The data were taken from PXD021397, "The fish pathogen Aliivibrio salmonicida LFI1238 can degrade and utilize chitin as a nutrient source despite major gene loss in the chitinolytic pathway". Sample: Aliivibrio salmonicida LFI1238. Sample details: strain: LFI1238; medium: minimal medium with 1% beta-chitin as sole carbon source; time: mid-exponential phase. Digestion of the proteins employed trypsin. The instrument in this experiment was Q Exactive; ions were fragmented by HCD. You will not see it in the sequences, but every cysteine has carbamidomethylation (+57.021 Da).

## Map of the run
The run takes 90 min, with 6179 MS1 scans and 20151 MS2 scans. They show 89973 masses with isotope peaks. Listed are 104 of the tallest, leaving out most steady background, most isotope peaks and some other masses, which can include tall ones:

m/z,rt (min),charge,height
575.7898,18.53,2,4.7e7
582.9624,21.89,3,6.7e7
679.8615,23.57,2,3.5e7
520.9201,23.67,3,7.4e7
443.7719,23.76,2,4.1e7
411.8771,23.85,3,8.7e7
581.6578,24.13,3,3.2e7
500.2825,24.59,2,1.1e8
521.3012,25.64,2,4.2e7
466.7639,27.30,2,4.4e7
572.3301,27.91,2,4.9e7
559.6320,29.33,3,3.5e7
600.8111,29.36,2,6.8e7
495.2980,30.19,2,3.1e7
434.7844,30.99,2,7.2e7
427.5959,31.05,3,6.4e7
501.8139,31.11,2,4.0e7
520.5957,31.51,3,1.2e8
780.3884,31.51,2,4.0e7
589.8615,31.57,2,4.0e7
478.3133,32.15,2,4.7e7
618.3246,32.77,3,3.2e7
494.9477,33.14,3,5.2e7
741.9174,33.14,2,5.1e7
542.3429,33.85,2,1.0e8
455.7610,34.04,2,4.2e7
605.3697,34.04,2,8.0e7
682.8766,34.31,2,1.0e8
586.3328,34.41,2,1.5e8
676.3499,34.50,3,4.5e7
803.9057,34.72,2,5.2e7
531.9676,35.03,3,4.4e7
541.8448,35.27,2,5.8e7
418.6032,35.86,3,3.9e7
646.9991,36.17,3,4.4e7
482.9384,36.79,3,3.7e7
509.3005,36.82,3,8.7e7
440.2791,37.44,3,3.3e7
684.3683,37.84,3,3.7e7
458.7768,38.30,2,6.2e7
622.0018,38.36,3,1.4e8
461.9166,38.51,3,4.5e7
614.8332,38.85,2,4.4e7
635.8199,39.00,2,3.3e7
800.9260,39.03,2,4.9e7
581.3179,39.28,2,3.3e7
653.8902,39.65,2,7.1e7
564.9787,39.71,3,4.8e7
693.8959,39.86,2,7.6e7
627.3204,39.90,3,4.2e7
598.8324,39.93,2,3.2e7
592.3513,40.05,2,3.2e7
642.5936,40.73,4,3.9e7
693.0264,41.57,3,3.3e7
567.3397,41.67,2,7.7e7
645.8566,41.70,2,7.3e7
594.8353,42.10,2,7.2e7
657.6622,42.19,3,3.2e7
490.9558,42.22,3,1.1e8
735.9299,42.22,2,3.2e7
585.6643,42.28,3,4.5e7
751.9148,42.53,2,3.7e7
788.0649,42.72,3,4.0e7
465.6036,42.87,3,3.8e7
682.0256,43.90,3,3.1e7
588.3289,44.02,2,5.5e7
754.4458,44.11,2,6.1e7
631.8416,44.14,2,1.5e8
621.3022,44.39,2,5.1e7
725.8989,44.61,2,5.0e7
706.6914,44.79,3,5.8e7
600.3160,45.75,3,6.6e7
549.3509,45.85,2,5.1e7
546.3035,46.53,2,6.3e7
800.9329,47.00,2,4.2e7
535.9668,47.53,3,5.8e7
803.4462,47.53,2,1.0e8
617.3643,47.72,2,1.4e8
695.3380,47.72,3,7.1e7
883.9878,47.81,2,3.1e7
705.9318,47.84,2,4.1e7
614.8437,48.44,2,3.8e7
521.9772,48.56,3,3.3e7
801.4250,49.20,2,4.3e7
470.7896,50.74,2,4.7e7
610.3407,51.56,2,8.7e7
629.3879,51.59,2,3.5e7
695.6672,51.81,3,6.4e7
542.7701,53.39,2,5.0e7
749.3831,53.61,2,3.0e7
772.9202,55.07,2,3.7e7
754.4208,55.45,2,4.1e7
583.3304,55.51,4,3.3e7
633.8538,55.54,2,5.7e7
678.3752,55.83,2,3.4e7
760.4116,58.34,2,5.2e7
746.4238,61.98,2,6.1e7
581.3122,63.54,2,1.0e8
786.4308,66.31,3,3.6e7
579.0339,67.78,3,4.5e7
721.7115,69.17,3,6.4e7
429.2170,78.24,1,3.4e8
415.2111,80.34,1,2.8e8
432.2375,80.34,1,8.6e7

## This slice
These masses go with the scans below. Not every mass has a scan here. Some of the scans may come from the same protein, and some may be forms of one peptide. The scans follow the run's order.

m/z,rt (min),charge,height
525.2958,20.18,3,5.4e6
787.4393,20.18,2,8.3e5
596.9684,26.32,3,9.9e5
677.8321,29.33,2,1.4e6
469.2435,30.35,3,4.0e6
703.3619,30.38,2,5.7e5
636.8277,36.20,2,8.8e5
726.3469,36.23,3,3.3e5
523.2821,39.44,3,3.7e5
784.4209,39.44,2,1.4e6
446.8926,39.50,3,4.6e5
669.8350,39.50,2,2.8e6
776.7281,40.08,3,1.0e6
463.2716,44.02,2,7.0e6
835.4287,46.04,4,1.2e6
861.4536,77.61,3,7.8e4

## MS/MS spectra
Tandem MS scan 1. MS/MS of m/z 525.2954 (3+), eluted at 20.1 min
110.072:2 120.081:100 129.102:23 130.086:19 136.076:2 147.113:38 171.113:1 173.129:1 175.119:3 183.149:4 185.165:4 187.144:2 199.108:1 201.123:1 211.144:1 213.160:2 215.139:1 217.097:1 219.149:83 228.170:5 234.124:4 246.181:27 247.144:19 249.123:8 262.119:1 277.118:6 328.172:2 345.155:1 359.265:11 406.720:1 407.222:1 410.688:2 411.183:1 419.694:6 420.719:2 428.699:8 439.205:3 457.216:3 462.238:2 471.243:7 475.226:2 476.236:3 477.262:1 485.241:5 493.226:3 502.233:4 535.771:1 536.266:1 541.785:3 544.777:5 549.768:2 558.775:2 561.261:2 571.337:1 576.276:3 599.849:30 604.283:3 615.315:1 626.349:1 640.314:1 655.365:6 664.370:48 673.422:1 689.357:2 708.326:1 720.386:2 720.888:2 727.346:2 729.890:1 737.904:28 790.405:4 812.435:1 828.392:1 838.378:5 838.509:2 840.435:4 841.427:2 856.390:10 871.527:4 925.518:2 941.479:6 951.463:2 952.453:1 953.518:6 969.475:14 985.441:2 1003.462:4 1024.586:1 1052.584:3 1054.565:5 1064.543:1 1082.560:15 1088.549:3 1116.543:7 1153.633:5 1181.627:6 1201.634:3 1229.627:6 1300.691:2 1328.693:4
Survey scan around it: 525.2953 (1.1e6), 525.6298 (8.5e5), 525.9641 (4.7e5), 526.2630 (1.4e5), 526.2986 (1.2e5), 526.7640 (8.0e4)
Peptide candidates: {"VFEGNRPTNSILVK": "99%"}
From: Glucose-6-phosphate isomerase (pgi, B6ELK8)
Explained peaks: 147.113 y1, 246.181 y2, 359.265 y3, 673.422 y6, 871.527 y8, 571.337 y10^2, 599.849 y11^2, 664.370 y12^2, 737.904 y13^2, 247.144 b2, 1328.693 b12, 129.102 y1-H2O, 130.086 y1-NH3, 228.170 y2-H2O, 655.365 y12-H2O^2, 219.149 a2, 171.113 int. PT-CO, 173.129 int. SI-CO, 185.165 int. LV-CO, 199.108 int. PT, 201.123 int. SI, 213.160 int. LV, 249.123 int. FE-CO, 277.118 int. FE, 328.172 int. GNR, 457.216 int. EGNR, 626.349 int. PTNSIL, 120.081 immonium F

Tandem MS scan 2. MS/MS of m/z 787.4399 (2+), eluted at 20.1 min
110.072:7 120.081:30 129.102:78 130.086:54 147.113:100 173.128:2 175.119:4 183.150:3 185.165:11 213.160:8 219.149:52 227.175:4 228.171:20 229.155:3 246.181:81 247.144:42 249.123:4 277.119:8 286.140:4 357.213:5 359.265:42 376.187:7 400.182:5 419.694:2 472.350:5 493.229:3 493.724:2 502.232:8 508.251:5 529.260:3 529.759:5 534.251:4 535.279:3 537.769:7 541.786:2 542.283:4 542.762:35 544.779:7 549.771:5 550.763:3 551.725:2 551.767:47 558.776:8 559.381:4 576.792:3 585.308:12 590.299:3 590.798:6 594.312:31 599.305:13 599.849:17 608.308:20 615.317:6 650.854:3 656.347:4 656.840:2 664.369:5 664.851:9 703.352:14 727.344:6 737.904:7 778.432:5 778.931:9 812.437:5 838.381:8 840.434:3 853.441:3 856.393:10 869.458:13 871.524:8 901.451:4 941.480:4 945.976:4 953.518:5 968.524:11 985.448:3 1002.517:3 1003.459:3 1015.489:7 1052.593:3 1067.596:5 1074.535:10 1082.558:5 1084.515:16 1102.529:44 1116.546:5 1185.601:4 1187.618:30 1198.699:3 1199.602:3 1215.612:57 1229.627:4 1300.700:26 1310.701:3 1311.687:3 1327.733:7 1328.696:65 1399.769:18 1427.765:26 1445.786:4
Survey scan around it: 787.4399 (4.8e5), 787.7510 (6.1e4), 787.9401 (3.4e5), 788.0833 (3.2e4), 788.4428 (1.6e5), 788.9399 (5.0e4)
The same neutral mass as scan 1, at another charge and at about the same time. Recurring here: scan 1's b12, y1, y2, y3, y8, y11^2, y12^2 and y13^2.
Peptide candidates: {"VFEGNRPTNSILVK": "99%"}
From: Glucose-6-phosphate isomerase (pgi, B6ELK8)
Explained peaks: 147.113 y1, 246.181 y2, 359.265 y3, 472.350 y4, 559.381 y5, 871.524 y8, 1198.699 y11, 599.849 y11^2, 1327.733 y12, 664.369 y12^2, 737.904 y13^2, 247.144 b2, 376.187 b3, 703.352 b6, 901.451 b8, 1015.489 b9, 508.251 b9^2, 1102.529 b10, 551.767 b10^2, 1215.612 b11, 608.308 b11^2, 1328.696 b12, 664.851 b12^2, 1427.765 b13, 129.102 y1-H2O, 130.086 y1-NH3, 229.155 y2-NH3, 1084.515 b10-H2O, 542.762 b10-H2O^2, 599.305 b11-H2O^2, 219.149 a2, 1074.535 a10, 1187.618 a11, 1300.700 a12, 1399.769 a13, 778.432 prec-H2O^2, 778.931 prec-NH3^2, 185.165 int. LV-CO, 213.160 int. LV, 227.175 int. IL, 249.123 int. FE-CO, 277.119 int. FE, 400.182 int. PTNS, 120.081 immonium F
Probably mixed in: VKELADAVNESHVVGGTGIAHTR [z=3] - 175.119 y1, 228.171 b2, 357.213 b3, 812.437 y8, 869.458 y9, 968.524 y10, 1067.596 y11

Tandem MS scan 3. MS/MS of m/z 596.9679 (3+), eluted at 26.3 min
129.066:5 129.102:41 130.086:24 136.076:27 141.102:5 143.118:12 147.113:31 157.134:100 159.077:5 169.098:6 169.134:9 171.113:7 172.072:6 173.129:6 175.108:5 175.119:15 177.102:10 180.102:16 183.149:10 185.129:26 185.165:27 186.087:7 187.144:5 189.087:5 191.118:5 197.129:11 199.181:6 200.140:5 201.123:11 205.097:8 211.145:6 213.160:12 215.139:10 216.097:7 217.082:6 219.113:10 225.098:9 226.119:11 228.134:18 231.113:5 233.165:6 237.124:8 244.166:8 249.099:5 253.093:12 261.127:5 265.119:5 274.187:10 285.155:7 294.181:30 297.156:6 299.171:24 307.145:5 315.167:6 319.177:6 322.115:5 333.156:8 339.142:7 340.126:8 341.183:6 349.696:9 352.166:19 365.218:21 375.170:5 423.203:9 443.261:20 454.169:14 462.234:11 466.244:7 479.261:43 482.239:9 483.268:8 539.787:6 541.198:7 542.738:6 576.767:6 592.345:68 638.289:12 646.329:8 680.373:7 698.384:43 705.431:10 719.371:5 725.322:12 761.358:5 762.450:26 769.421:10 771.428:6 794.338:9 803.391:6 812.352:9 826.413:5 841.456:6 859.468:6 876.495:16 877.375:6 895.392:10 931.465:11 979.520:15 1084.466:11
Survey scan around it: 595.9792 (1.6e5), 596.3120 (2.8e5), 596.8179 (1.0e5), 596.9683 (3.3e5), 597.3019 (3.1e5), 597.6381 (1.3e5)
Peptide candidates: {"AINSHDSSTNGLINAFK": "99%"}
From: Glucose-6-phosphate isomerase (pgi, B6ELK8)
Explained peaks: 147.113 y1, 294.181 y2, 365.218 y3, 479.261 y4, 592.345 y5, 705.431 y6, 762.450 y7, 876.495 y8, 185.129 b2, 299.171 b3, 638.289 b6, 725.322 b7, 812.352 b8, 1084.466 b11, 542.738 b11^2, 129.102 y1-H2O, 130.086 y1-NH3, 462.234 y4-NH3, 859.468 y8-NH3, 794.338 b8-H2O, 895.392 b9-H2O, 157.134 a2, 143.118 int. GL-CO, 171.113 int. GL, 172.072 int. NG, 186.087 int. NA, 189.087 int. ST, 191.118 int. AF-CO, 200.140 int. IN-CO, 216.097 int. TN, 219.113 int. AF, 225.098 int. SH, 228.134 int. IN, 253.093 int. HD, 285.155 int. NGL, 297.156 int. INS-H2O, 315.167 int. INS, 322.115 int. SHD-H2O, 333.156 int. NAF, 339.142 int. NSH, 340.126 int. SHD, 454.169 int. NSHD

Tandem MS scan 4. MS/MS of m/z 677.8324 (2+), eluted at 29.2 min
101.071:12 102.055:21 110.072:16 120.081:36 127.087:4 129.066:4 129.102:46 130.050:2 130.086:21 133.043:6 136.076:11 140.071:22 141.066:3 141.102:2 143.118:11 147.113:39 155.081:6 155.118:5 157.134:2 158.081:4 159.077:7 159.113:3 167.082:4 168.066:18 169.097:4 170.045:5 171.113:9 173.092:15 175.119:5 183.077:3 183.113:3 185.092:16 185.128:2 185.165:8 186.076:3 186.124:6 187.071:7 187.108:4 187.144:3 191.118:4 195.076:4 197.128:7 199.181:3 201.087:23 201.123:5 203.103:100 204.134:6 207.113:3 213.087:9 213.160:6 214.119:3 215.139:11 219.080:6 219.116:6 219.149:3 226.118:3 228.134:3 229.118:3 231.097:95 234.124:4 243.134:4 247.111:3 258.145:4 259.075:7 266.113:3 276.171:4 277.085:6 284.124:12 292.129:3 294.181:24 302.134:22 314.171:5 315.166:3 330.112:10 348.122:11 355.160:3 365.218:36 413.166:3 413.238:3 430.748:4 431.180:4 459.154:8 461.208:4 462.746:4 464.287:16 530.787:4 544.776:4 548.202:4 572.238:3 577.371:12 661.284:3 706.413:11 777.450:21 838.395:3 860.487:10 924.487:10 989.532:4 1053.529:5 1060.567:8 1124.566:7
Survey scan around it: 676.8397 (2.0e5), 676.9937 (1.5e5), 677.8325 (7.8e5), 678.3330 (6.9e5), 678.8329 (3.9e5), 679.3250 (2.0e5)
Peptide candidates: {"TEAEM[Oxidation]AELVAFK": "99%"}
From: Glucose-6-phosphate isomerase (pgi, B6ELK8)
Explained peaks: 147.113 y1, 294.181 y2, 365.218 y3, 464.287 y4, 577.371 y5, 706.413 y6, 777.450 y7, 924.487 y8, 462.746 y8^2, 1053.529 y9, 1124.566 y10, 231.097 b2, 302.134 b3, 431.180 b4, 129.102 y1-H2O, 130.086 y1-NH3, 276.171 y2-H2O, 860.487 y8-CH4SO, 430.748 y8-CH4SO^2, 989.532 y9-CH4SO, 1060.567 y10-CH4SO, 213.087 b2-H2O, 284.124 b3-H2O, 413.166 b4-H2O, 203.103 a2, 143.118 int. VA-CO, 171.113 int. VA, 173.092 int. EA-CO, 183.077 int. EA-H2O, 185.165 int. LV-CO, 201.087 int. EA, 213.160 int. LV, 215.139 int. EL-CO, 219.080 int. M[Oxidation]A, 243.134 int. EL, 259.075 int. EM[Oxidation]-H2O, 277.085 int. EM[Oxidation], 314.171 int. AEL, 330.112 int. AEM[Oxidation]-H2O, 348.122 int. AEM[Oxidation], 413.238 int. AELV, 461.208 int. M[Oxidation]AEL, 102.055 immonium E, 120.081 immonium F

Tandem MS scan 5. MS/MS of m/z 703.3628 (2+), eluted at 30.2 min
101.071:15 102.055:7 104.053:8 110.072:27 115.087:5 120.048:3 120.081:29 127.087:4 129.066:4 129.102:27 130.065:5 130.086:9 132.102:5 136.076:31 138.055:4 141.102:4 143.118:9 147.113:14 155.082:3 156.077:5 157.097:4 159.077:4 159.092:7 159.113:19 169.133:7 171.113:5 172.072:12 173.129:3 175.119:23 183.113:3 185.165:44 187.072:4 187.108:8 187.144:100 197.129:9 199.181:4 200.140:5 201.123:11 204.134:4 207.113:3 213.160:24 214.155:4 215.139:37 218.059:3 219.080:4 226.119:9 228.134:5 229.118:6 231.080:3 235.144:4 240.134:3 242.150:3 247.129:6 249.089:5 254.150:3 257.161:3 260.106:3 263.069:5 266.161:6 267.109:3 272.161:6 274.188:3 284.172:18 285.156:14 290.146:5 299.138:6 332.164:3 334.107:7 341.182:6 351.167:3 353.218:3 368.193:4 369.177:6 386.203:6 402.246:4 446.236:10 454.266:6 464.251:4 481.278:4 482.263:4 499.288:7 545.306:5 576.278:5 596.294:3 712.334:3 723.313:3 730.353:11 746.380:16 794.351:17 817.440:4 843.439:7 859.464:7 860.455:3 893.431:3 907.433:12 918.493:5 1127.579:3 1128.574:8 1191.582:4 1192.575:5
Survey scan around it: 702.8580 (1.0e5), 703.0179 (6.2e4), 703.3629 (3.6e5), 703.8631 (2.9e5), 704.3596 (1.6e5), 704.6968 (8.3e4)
Peptide candidates: {"TLGNLIAM[Oxidation]YEHK": "99%"}
From: Glucose-6-phosphate isomerase (pgi, B6ELK8)
Explained peaks: 147.113 y1, 284.172 y2, 576.278 y4, 723.313 y5, 794.351 y6, 907.433 y7, 1191.582 y10, 596.294 y10^2, 215.139 b2, 272.161 b3, 386.203 b4, 499.288 b5, 129.102 y1-H2O, 130.086 y1-NH3, 266.161 y2-H2O, 730.353 y6-CH4SO, 843.439 y7-CH4SO, 1127.579 y10-CH4SO, 197.129 b2-H2O, 254.150 b3-H2O, 368.193 b4-H2O, 369.177 b4-NH3, 481.278 b5-H2O, 482.263 b5-NH3, 187.144 a2, 285.156 int. LGN, 332.164 int. IAM[Oxidation], 102.055 immonium E, 104.053 immonium M, 110.072 immonium H, 136.076 immonium Y, 1192.575 y10+i

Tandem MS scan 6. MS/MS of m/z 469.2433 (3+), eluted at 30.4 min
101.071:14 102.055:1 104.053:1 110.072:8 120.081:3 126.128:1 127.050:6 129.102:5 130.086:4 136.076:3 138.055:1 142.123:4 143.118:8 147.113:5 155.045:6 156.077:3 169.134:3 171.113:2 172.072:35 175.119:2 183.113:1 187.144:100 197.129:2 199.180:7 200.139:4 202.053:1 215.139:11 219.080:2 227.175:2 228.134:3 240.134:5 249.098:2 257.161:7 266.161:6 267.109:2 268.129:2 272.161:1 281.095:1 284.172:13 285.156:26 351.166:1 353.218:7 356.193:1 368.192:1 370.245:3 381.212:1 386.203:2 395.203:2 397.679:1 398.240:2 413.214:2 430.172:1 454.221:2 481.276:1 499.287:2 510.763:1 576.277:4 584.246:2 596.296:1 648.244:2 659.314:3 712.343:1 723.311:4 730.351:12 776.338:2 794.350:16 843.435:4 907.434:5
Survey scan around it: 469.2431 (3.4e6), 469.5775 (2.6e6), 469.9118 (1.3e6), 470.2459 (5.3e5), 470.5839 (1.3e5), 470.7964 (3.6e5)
Same neutral mass as scan 5, in a different charge state and at about the same time. Recurring here: scan 5's b5, y1, y2, y4, y5, y6, y7 and y10^2.
Peptide candidates: {"TLGNLIAM[Oxidation]YEHK": "99%"}
From: Glucose-6-phosphate isomerase (pgi, B6ELK8)
Explained peaks: 147.113 y1, 284.172 y2, 413.214 y3, 576.277 y4, 723.311 y5, 794.350 y6, 397.679 y6^2, 907.434 y7, 454.221 y7^2, 510.763 y8^2, 596.296 y10^2, 215.139 b2, 272.161 b3, 386.203 b4, 499.287 b5, 129.102 y1-H2O, 130.086 y1-NH3, 266.161 y2-H2O, 395.203 y3-H2O, 659.314 y5-CH4SO, 730.351 y6-CH4SO, 776.338 y6-H2O, 843.435 y7-CH4SO, 197.129 b2-H2O, 368.192 b4-H2O, 481.276 b5-H2O, 187.144 a2, 143.118 int. LG-CO, 171.113 int. LG, 172.072 int. GN, 199.180 int. LI-CO, 200.139 int. NL-CO, 219.080 int. AM[Oxidation], 227.175 int. LI, 228.134 int. NL, 249.098 int. EH-H2O, 267.109 int. EH, 285.156 int. LGN, 398.240 int. LGNL, 430.172 int. YEH, 102.055 immonium E, 104.053 immonium M, 110.072 immonium H, 136.076 immonium Y

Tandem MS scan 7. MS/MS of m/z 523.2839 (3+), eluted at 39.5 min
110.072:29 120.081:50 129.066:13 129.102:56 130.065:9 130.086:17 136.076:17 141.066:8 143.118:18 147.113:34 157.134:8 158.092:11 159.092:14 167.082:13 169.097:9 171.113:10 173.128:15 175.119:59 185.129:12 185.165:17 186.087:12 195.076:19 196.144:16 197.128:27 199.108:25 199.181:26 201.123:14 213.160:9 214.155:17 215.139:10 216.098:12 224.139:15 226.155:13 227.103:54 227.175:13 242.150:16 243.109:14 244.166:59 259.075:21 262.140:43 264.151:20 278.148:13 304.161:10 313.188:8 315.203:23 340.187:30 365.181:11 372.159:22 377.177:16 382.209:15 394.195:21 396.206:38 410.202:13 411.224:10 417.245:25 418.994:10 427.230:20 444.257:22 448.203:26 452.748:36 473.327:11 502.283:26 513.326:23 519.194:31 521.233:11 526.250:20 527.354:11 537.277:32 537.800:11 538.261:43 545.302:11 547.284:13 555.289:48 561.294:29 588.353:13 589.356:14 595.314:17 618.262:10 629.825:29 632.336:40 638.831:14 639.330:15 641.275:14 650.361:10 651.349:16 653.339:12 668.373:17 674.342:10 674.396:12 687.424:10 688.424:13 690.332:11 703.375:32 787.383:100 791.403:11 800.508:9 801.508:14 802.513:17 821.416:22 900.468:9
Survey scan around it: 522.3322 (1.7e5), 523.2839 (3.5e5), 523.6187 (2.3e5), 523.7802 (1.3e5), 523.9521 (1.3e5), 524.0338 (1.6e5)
Peptide candidates: {"QLANQILPELADDK": "99%"}
From: Glucose-6-phosphate isomerase (pgi, B6ELK8)
Explained peaks: 147.113 y1, 262.140 y2, 448.203 y4, 690.332 y6, 787.383 y7, 394.195 y7^2, 900.468 y8, 242.150 b2, 313.188 b3, 427.230 b4, 555.289 b5, 668.373 b6, 129.102 y1-H2O, 130.086 y1-NH3, 224.139 b2-H2O, 410.202 b4-NH3, 537.277 b5-H2O, 538.261 b5-NH3, 650.361 b6-H2O, 651.349 b6-NH3, 214.155 a2, 340.187 int. LPE, 411.224 int. PELA, 526.250 int. PELAD, 641.275 int. PELADD
Probably mixed in: KPELDAHLVADSIASQLER [z=4] - 175.119 y1, 226.155 b2, 304.161 y2, 417.245 y3, 545.302 y4, 632.336 y5, 703.375 y6, 791.403 b7

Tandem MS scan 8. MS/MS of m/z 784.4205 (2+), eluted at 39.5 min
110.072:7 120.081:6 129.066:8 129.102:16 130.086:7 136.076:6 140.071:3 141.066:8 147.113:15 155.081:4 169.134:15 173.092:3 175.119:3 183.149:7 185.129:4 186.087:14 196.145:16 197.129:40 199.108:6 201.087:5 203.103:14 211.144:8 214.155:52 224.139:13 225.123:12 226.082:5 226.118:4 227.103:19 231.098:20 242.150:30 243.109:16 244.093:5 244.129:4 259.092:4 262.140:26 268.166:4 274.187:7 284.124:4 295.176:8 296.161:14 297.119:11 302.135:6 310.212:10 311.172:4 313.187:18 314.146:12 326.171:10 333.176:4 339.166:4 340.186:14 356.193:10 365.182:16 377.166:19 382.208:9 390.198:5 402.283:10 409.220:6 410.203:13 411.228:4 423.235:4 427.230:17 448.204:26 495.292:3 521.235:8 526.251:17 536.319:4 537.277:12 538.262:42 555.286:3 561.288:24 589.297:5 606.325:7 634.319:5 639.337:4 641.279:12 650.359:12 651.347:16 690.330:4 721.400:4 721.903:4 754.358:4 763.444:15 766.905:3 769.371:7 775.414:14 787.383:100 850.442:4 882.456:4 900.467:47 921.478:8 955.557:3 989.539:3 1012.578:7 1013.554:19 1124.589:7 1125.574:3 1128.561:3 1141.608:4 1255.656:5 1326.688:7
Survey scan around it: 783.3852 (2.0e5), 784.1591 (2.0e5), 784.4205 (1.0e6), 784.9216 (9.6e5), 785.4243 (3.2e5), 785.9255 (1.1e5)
The same neutral mass as scan 7, at another charge and at about the same time. The peaks in common include scan 7's b4, b5, y1, y2, y4, y6, y7 and y8.
Peptide candidates: {"QLANQILPELADDK": "99%"}
From: Glucose-6-phosphate isomerase (pgi, B6ELK8)
Explained peaks: 147.113 y1, 262.140 y2, 377.166 y3, 448.204 y4, 561.288 y5, 690.330 y6, 787.383 y7, 900.467 y8, 1013.554 y9, 1141.608 y10, 1255.656 y11, 1326.688 y12, 242.150 b2, 313.187 b3, 427.230 b4, 555.286 b5, 129.102 y1-H2O, 130.086 y1-NH3, 244.129 y2-H2O, 769.371 y7-H2O, 882.456 y8-H2O, 1124.589 y10-NH3, 224.139 b2-H2O, 225.123 b2-NH3, 295.176 b3-H2O, 296.161 b3-NH3, 409.220 b4-H2O, 410.203 b4-NH3, 537.277 b5-H2O, 538.262 b5-NH3, 650.359 b6-H2O, 651.347 b6-NH3, 763.444 b7-H2O, 989.539 b9-H2O, 214.155 a2, 775.414 prec-H2O^2, 183.149 int. LP-CO, 185.129 int. LA, 186.087 int. AN, 199.108 int. PE-CO, 211.144 int. LP, 227.103 int. PE, 243.109 int. NQ, 314.146 int. ANQ, 340.186 int. LPE, 356.193 int. NQI, 526.251 int. PELAD, 641.279 int. PELADD

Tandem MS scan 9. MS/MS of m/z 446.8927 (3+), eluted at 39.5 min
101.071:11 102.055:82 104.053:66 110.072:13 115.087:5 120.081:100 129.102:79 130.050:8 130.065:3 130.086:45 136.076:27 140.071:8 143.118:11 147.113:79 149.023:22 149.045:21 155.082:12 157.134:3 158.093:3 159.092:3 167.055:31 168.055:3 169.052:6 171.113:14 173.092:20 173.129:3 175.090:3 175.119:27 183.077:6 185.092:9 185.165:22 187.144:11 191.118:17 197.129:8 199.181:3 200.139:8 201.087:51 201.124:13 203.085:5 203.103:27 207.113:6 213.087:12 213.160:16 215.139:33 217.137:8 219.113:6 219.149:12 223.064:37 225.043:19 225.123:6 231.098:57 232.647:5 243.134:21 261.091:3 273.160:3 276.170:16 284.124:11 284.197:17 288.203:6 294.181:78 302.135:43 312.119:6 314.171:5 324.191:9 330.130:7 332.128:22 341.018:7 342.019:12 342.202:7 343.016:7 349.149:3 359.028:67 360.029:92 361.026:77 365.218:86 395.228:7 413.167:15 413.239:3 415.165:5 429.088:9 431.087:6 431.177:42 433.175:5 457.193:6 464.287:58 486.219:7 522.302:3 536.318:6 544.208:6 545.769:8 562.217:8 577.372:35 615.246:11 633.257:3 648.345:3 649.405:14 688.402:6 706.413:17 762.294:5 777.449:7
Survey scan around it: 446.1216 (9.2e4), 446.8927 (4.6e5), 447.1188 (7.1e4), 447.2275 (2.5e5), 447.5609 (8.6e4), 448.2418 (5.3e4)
Compared with scan 4, the neutral mass is about 15.99 Da lighter. The peaks in common include scan 4's b4, y1, y2, y3, y4, y5, y6 and y7.
Peptide candidates: {"TEAEMAELVAFK": "99%"}
From: Glucose-6-phosphate isomerase (pgi, B6ELK8)
Explained peaks: 147.113 y1, 294.181 y2, 365.218 y3, 464.287 y4, 232.647 y4^2, 577.372 y5, 706.413 y6, 777.449 y7, 231.098 b2, 302.135 b3, 431.177 b4, 562.217 b5, 633.257 b6, 762.294 b7, 129.102 y1-H2O, 130.086 y1-NH3, 276.170 y2-H2O, 688.402 y6-H2O, 213.087 b2-H2O, 284.124 b3-H2O, 413.167 b4-H2O, 544.208 b5-H2O, 615.246 b6-H2O, 203.103 a2, 143.118 int. VA-CO, 171.113 int. VA, 173.092 int. EA-CO, 175.090 int. MA-CO, 183.077 int. EA-H2O, 185.165 int. LV-CO, 191.118 int. AF-CO, 201.087 int. EA, 203.085 int. MA, 213.160 int. LV, 215.139 int. EL-CO, 219.113 int. AF, 225.123 int. EL-H2O, 243.134 int. EL, 261.091 int. EM, 284.197 int. LVA, 312.119 int. EAE-H2O, 314.171 int. AEL, 324.191 int. ELV-H2O, 330.130 int. EAE, 332.128 int. AEM, 342.202 int. ELV, 413.239 int. AELV, 102.055 immonium E, 104.053 immonium M, 120.081 immonium F

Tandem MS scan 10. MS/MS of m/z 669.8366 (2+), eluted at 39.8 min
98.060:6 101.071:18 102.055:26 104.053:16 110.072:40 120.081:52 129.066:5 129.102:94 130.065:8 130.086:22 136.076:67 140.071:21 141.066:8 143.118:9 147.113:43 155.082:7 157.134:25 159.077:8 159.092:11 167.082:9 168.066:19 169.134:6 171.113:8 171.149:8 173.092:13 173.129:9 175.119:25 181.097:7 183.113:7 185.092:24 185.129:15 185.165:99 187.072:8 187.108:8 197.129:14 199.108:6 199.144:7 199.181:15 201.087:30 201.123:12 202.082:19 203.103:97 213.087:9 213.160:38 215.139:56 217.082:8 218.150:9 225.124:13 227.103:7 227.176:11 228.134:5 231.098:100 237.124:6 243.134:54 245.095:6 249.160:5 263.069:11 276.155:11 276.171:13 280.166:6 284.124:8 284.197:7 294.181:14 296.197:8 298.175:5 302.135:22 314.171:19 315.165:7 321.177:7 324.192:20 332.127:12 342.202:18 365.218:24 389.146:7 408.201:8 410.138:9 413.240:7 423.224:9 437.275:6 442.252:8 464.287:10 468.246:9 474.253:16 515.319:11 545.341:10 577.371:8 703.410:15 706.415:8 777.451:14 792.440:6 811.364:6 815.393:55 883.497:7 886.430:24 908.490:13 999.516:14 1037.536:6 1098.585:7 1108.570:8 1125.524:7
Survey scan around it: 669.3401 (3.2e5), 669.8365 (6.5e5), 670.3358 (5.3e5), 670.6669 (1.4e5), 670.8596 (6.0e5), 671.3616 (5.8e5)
Same neutral mass as scan 9, in a different charge state and at about the same time. Recurring here: scan 9's b3, y1, y2, y3, y4, y5, y6 and y7.
Peptide candidates: {"TEAEMAELVAFK": "99%"}
From: Glucose-6-phosphate isomerase (pgi, B6ELK8)
Explained peaks: 147.113 y1, 294.181 y2, 365.218 y3, 464.287 y4, 577.371 y5, 706.415 y6, 777.451 y7, 908.490 y8, 1037.536 y9, 1108.570 y10, 231.098 b2, 302.135 b3, 129.102 y1-H2O, 130.086 y1-NH3, 276.171 y2-H2O, 213.087 b2-H2O, 284.124 b3-H2O, 203.103 a2, 284.197 int. LVA, 314.171 int. AEL, 324.192 int. ELV-H2O, 332.127 int. AEM, 342.202 int. ELV, 413.240 int. AELV, 102.055 immonium E, 104.053 immonium M, 120.081 immonium F

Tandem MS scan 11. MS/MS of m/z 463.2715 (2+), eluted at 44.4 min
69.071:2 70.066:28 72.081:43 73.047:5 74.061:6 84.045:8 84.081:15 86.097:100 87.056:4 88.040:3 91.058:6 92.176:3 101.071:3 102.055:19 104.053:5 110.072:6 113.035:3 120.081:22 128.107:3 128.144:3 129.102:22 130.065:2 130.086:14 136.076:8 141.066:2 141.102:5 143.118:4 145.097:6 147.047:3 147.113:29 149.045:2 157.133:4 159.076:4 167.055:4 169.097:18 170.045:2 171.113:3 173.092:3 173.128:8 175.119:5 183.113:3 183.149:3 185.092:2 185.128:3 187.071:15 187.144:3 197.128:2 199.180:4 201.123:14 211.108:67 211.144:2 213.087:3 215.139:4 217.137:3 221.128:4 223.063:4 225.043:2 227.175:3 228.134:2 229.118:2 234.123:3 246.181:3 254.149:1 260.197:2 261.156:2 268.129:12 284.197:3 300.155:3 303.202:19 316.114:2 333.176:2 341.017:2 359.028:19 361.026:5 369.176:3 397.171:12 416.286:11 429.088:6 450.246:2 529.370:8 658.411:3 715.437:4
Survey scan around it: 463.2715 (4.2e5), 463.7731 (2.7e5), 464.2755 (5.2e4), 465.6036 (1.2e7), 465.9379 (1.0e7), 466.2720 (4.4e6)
Peptide candidates: no peptide assigned

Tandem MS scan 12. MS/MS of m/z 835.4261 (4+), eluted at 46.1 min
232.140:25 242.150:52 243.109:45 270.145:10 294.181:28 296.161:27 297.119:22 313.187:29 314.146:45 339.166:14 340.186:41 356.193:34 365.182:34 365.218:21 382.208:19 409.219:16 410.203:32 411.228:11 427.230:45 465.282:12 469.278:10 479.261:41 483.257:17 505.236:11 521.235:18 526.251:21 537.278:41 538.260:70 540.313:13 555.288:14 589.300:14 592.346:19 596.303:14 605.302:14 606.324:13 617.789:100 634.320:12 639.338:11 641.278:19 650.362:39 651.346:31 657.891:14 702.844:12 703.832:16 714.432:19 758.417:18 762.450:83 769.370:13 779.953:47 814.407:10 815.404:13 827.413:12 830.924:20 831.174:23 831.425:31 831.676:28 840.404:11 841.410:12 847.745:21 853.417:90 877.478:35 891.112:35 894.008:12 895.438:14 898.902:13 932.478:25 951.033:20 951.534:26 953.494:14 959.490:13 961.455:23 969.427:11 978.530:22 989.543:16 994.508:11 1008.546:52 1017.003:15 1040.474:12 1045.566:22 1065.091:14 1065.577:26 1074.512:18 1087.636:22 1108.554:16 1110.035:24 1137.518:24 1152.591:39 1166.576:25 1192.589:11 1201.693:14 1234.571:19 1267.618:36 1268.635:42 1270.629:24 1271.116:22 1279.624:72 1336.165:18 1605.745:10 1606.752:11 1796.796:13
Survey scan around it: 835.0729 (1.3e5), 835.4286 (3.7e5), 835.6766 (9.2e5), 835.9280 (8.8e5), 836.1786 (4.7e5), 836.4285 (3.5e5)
Relative to scan 3, this peptide measures about 1549.79 Da heavier. Shared peaks include that scan's y2, y3, y4, y5 and y7.
Peptide candidates: {"QLANQILPELADDKAINSHDSSTN[Deamidated]GLINAFK": "99%"}
From: Glucose-6-phosphate isomerase (pgi, B6ELK8)
Explained peaks: 294.181 y2, 365.218 y3, 479.261 y4, 592.346 y5, 762.450 y7, 877.478 y8, 978.530 y9, 1152.591 y11, 1267.618 y12, 702.844 y13^2, 1605.745 y15, 895.438 y17^2, 959.490 y18^2, 1017.003 y19^2, 1074.512 y20^2, 1110.035 y21^2, 1166.576 y22^2, 1279.624 y24^2, 853.417 y24^3, 1336.165 y25^2, 891.112 y25^3, 242.150 b2, 313.187 b3, 427.230 b4, 555.288 b5, 1270.629 y24-H2O^2, 1271.116 y24-NH3^2, 296.161 b3-NH3, 409.219 b4-H2O, 410.203 b4-NH3, 537.278 b5-H2O, 538.260 b5-NH3, 650.362 b6-H2O, 651.346 b6-NH3, 989.543 b9-H2O, 830.924 prec-H2O^4, 831.174 prec-NH3^4, 243.109 int. NQ, 314.146 int. ANQ, 340.186 int. LPE, 356.193 int. NQI, 469.278 int. NQIL, 526.251 int. PELAD, 641.278 int. PELADD, 831.425 prec-NH3^4+i, 831.676 prec-NH3^4+2i, 1606.752 y15+i

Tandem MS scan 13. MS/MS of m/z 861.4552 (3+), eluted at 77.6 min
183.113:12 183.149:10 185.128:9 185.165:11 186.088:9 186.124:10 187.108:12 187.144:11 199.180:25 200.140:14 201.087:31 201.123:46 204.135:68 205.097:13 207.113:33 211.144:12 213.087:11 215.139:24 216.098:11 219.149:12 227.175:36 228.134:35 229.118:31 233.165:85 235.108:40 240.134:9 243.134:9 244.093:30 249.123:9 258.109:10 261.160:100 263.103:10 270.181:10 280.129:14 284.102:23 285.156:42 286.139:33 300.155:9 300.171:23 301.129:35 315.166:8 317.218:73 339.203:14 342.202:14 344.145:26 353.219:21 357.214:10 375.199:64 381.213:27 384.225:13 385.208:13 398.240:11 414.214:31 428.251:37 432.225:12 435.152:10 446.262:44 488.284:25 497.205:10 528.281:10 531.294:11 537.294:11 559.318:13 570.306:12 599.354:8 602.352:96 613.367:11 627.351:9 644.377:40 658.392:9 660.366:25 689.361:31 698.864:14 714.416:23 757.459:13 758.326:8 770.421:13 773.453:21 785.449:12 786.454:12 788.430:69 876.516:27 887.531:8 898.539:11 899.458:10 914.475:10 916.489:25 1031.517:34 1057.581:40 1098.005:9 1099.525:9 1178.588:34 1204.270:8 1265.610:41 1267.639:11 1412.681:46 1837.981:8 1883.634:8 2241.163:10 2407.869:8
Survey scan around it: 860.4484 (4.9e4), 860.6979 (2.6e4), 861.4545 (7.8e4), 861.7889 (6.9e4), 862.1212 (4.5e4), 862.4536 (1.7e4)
Peptide candidates: {"IFVQGVIWNIFSFDQWGVELGK": "99%"}
From: Glucose-6-phosphate isomerase (pgi, B6ELK8)
Explained peaks: 204.135 y2, 317.218 y3, 446.262 y4, 602.352 y6, 788.430 y7, 916.489 y8, 1031.517 y9, 1178.588 y10, 1265.610 y11, 1412.681 y12, 261.160 b2, 488.284 b4, 644.377 b6, 757.459 b7, 1057.581 b9, 186.124 y2-H2O, 187.108 y2-NH3, 428.251 y4-H2O, 770.421 y7-H2O, 899.458 y8-NH3, 528.281 b5-NH3, 627.351 b6-NH3, 233.165 a2, 186.088 int. QG, 200.140 int. VQ-CO, 201.123 int. VE-CO, 207.113 int. FS-CO, 215.139 int. EL-CO, 216.098 int. DQ-CO, 228.134 int. VQ, 229.118 int. VE, 235.108 int. FS, 243.134 int. EL, 244.093 int. DQ, 263.103 int. FD, 270.181 int. GVI, 285.156 int. VQG, 286.139 int. GVE, 300.155 int. ELG, 300.171 int. IW, 301.129 int. WN, 342.202 int. VEL, 384.225 int. VQGV, 398.240 int. QGVI, 414.214 int. IWN, 432.225 int. FVQG, 497.205 int. FSFD

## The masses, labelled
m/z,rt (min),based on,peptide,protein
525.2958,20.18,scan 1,VFEGNRPTNSILVK,pgi
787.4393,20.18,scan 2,VFEGNRPTNSILVK,pgi
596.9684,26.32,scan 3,AINSHDSSTNGLINAFK,pgi
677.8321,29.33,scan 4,TEAEM[Oxidation]AELVAFK,pgi
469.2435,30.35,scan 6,TLGNLIAM[Oxidation]YEHK,pgi
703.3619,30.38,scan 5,TLGNLIAM[Oxidation]YEHK,pgi
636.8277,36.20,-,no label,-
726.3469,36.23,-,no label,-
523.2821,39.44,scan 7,QLANQILPELADDK,pgi
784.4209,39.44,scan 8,QLANQILPELADDK,pgi
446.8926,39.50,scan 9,TEAEMAELVAFK,pgi
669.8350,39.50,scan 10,TEAEMAELVAFK,pgi
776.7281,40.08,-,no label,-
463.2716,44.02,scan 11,no label,-
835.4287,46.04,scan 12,QLANQILPELADDKAINSHDSSTN[Deamidated]GLINAFK,pgi
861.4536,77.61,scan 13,IFVQGVIWNIFSFDQWGVELGK,pgi

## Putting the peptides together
- Scans 1, 2, 3, 4, 5, 6, 7, 8, 9, 10, 12 and 13: 7 peptides of Glucose-6-phosphate isomerase (pgi, B6ELK8). These scans cover residues 451-476 and 482-546 of its 550 residues.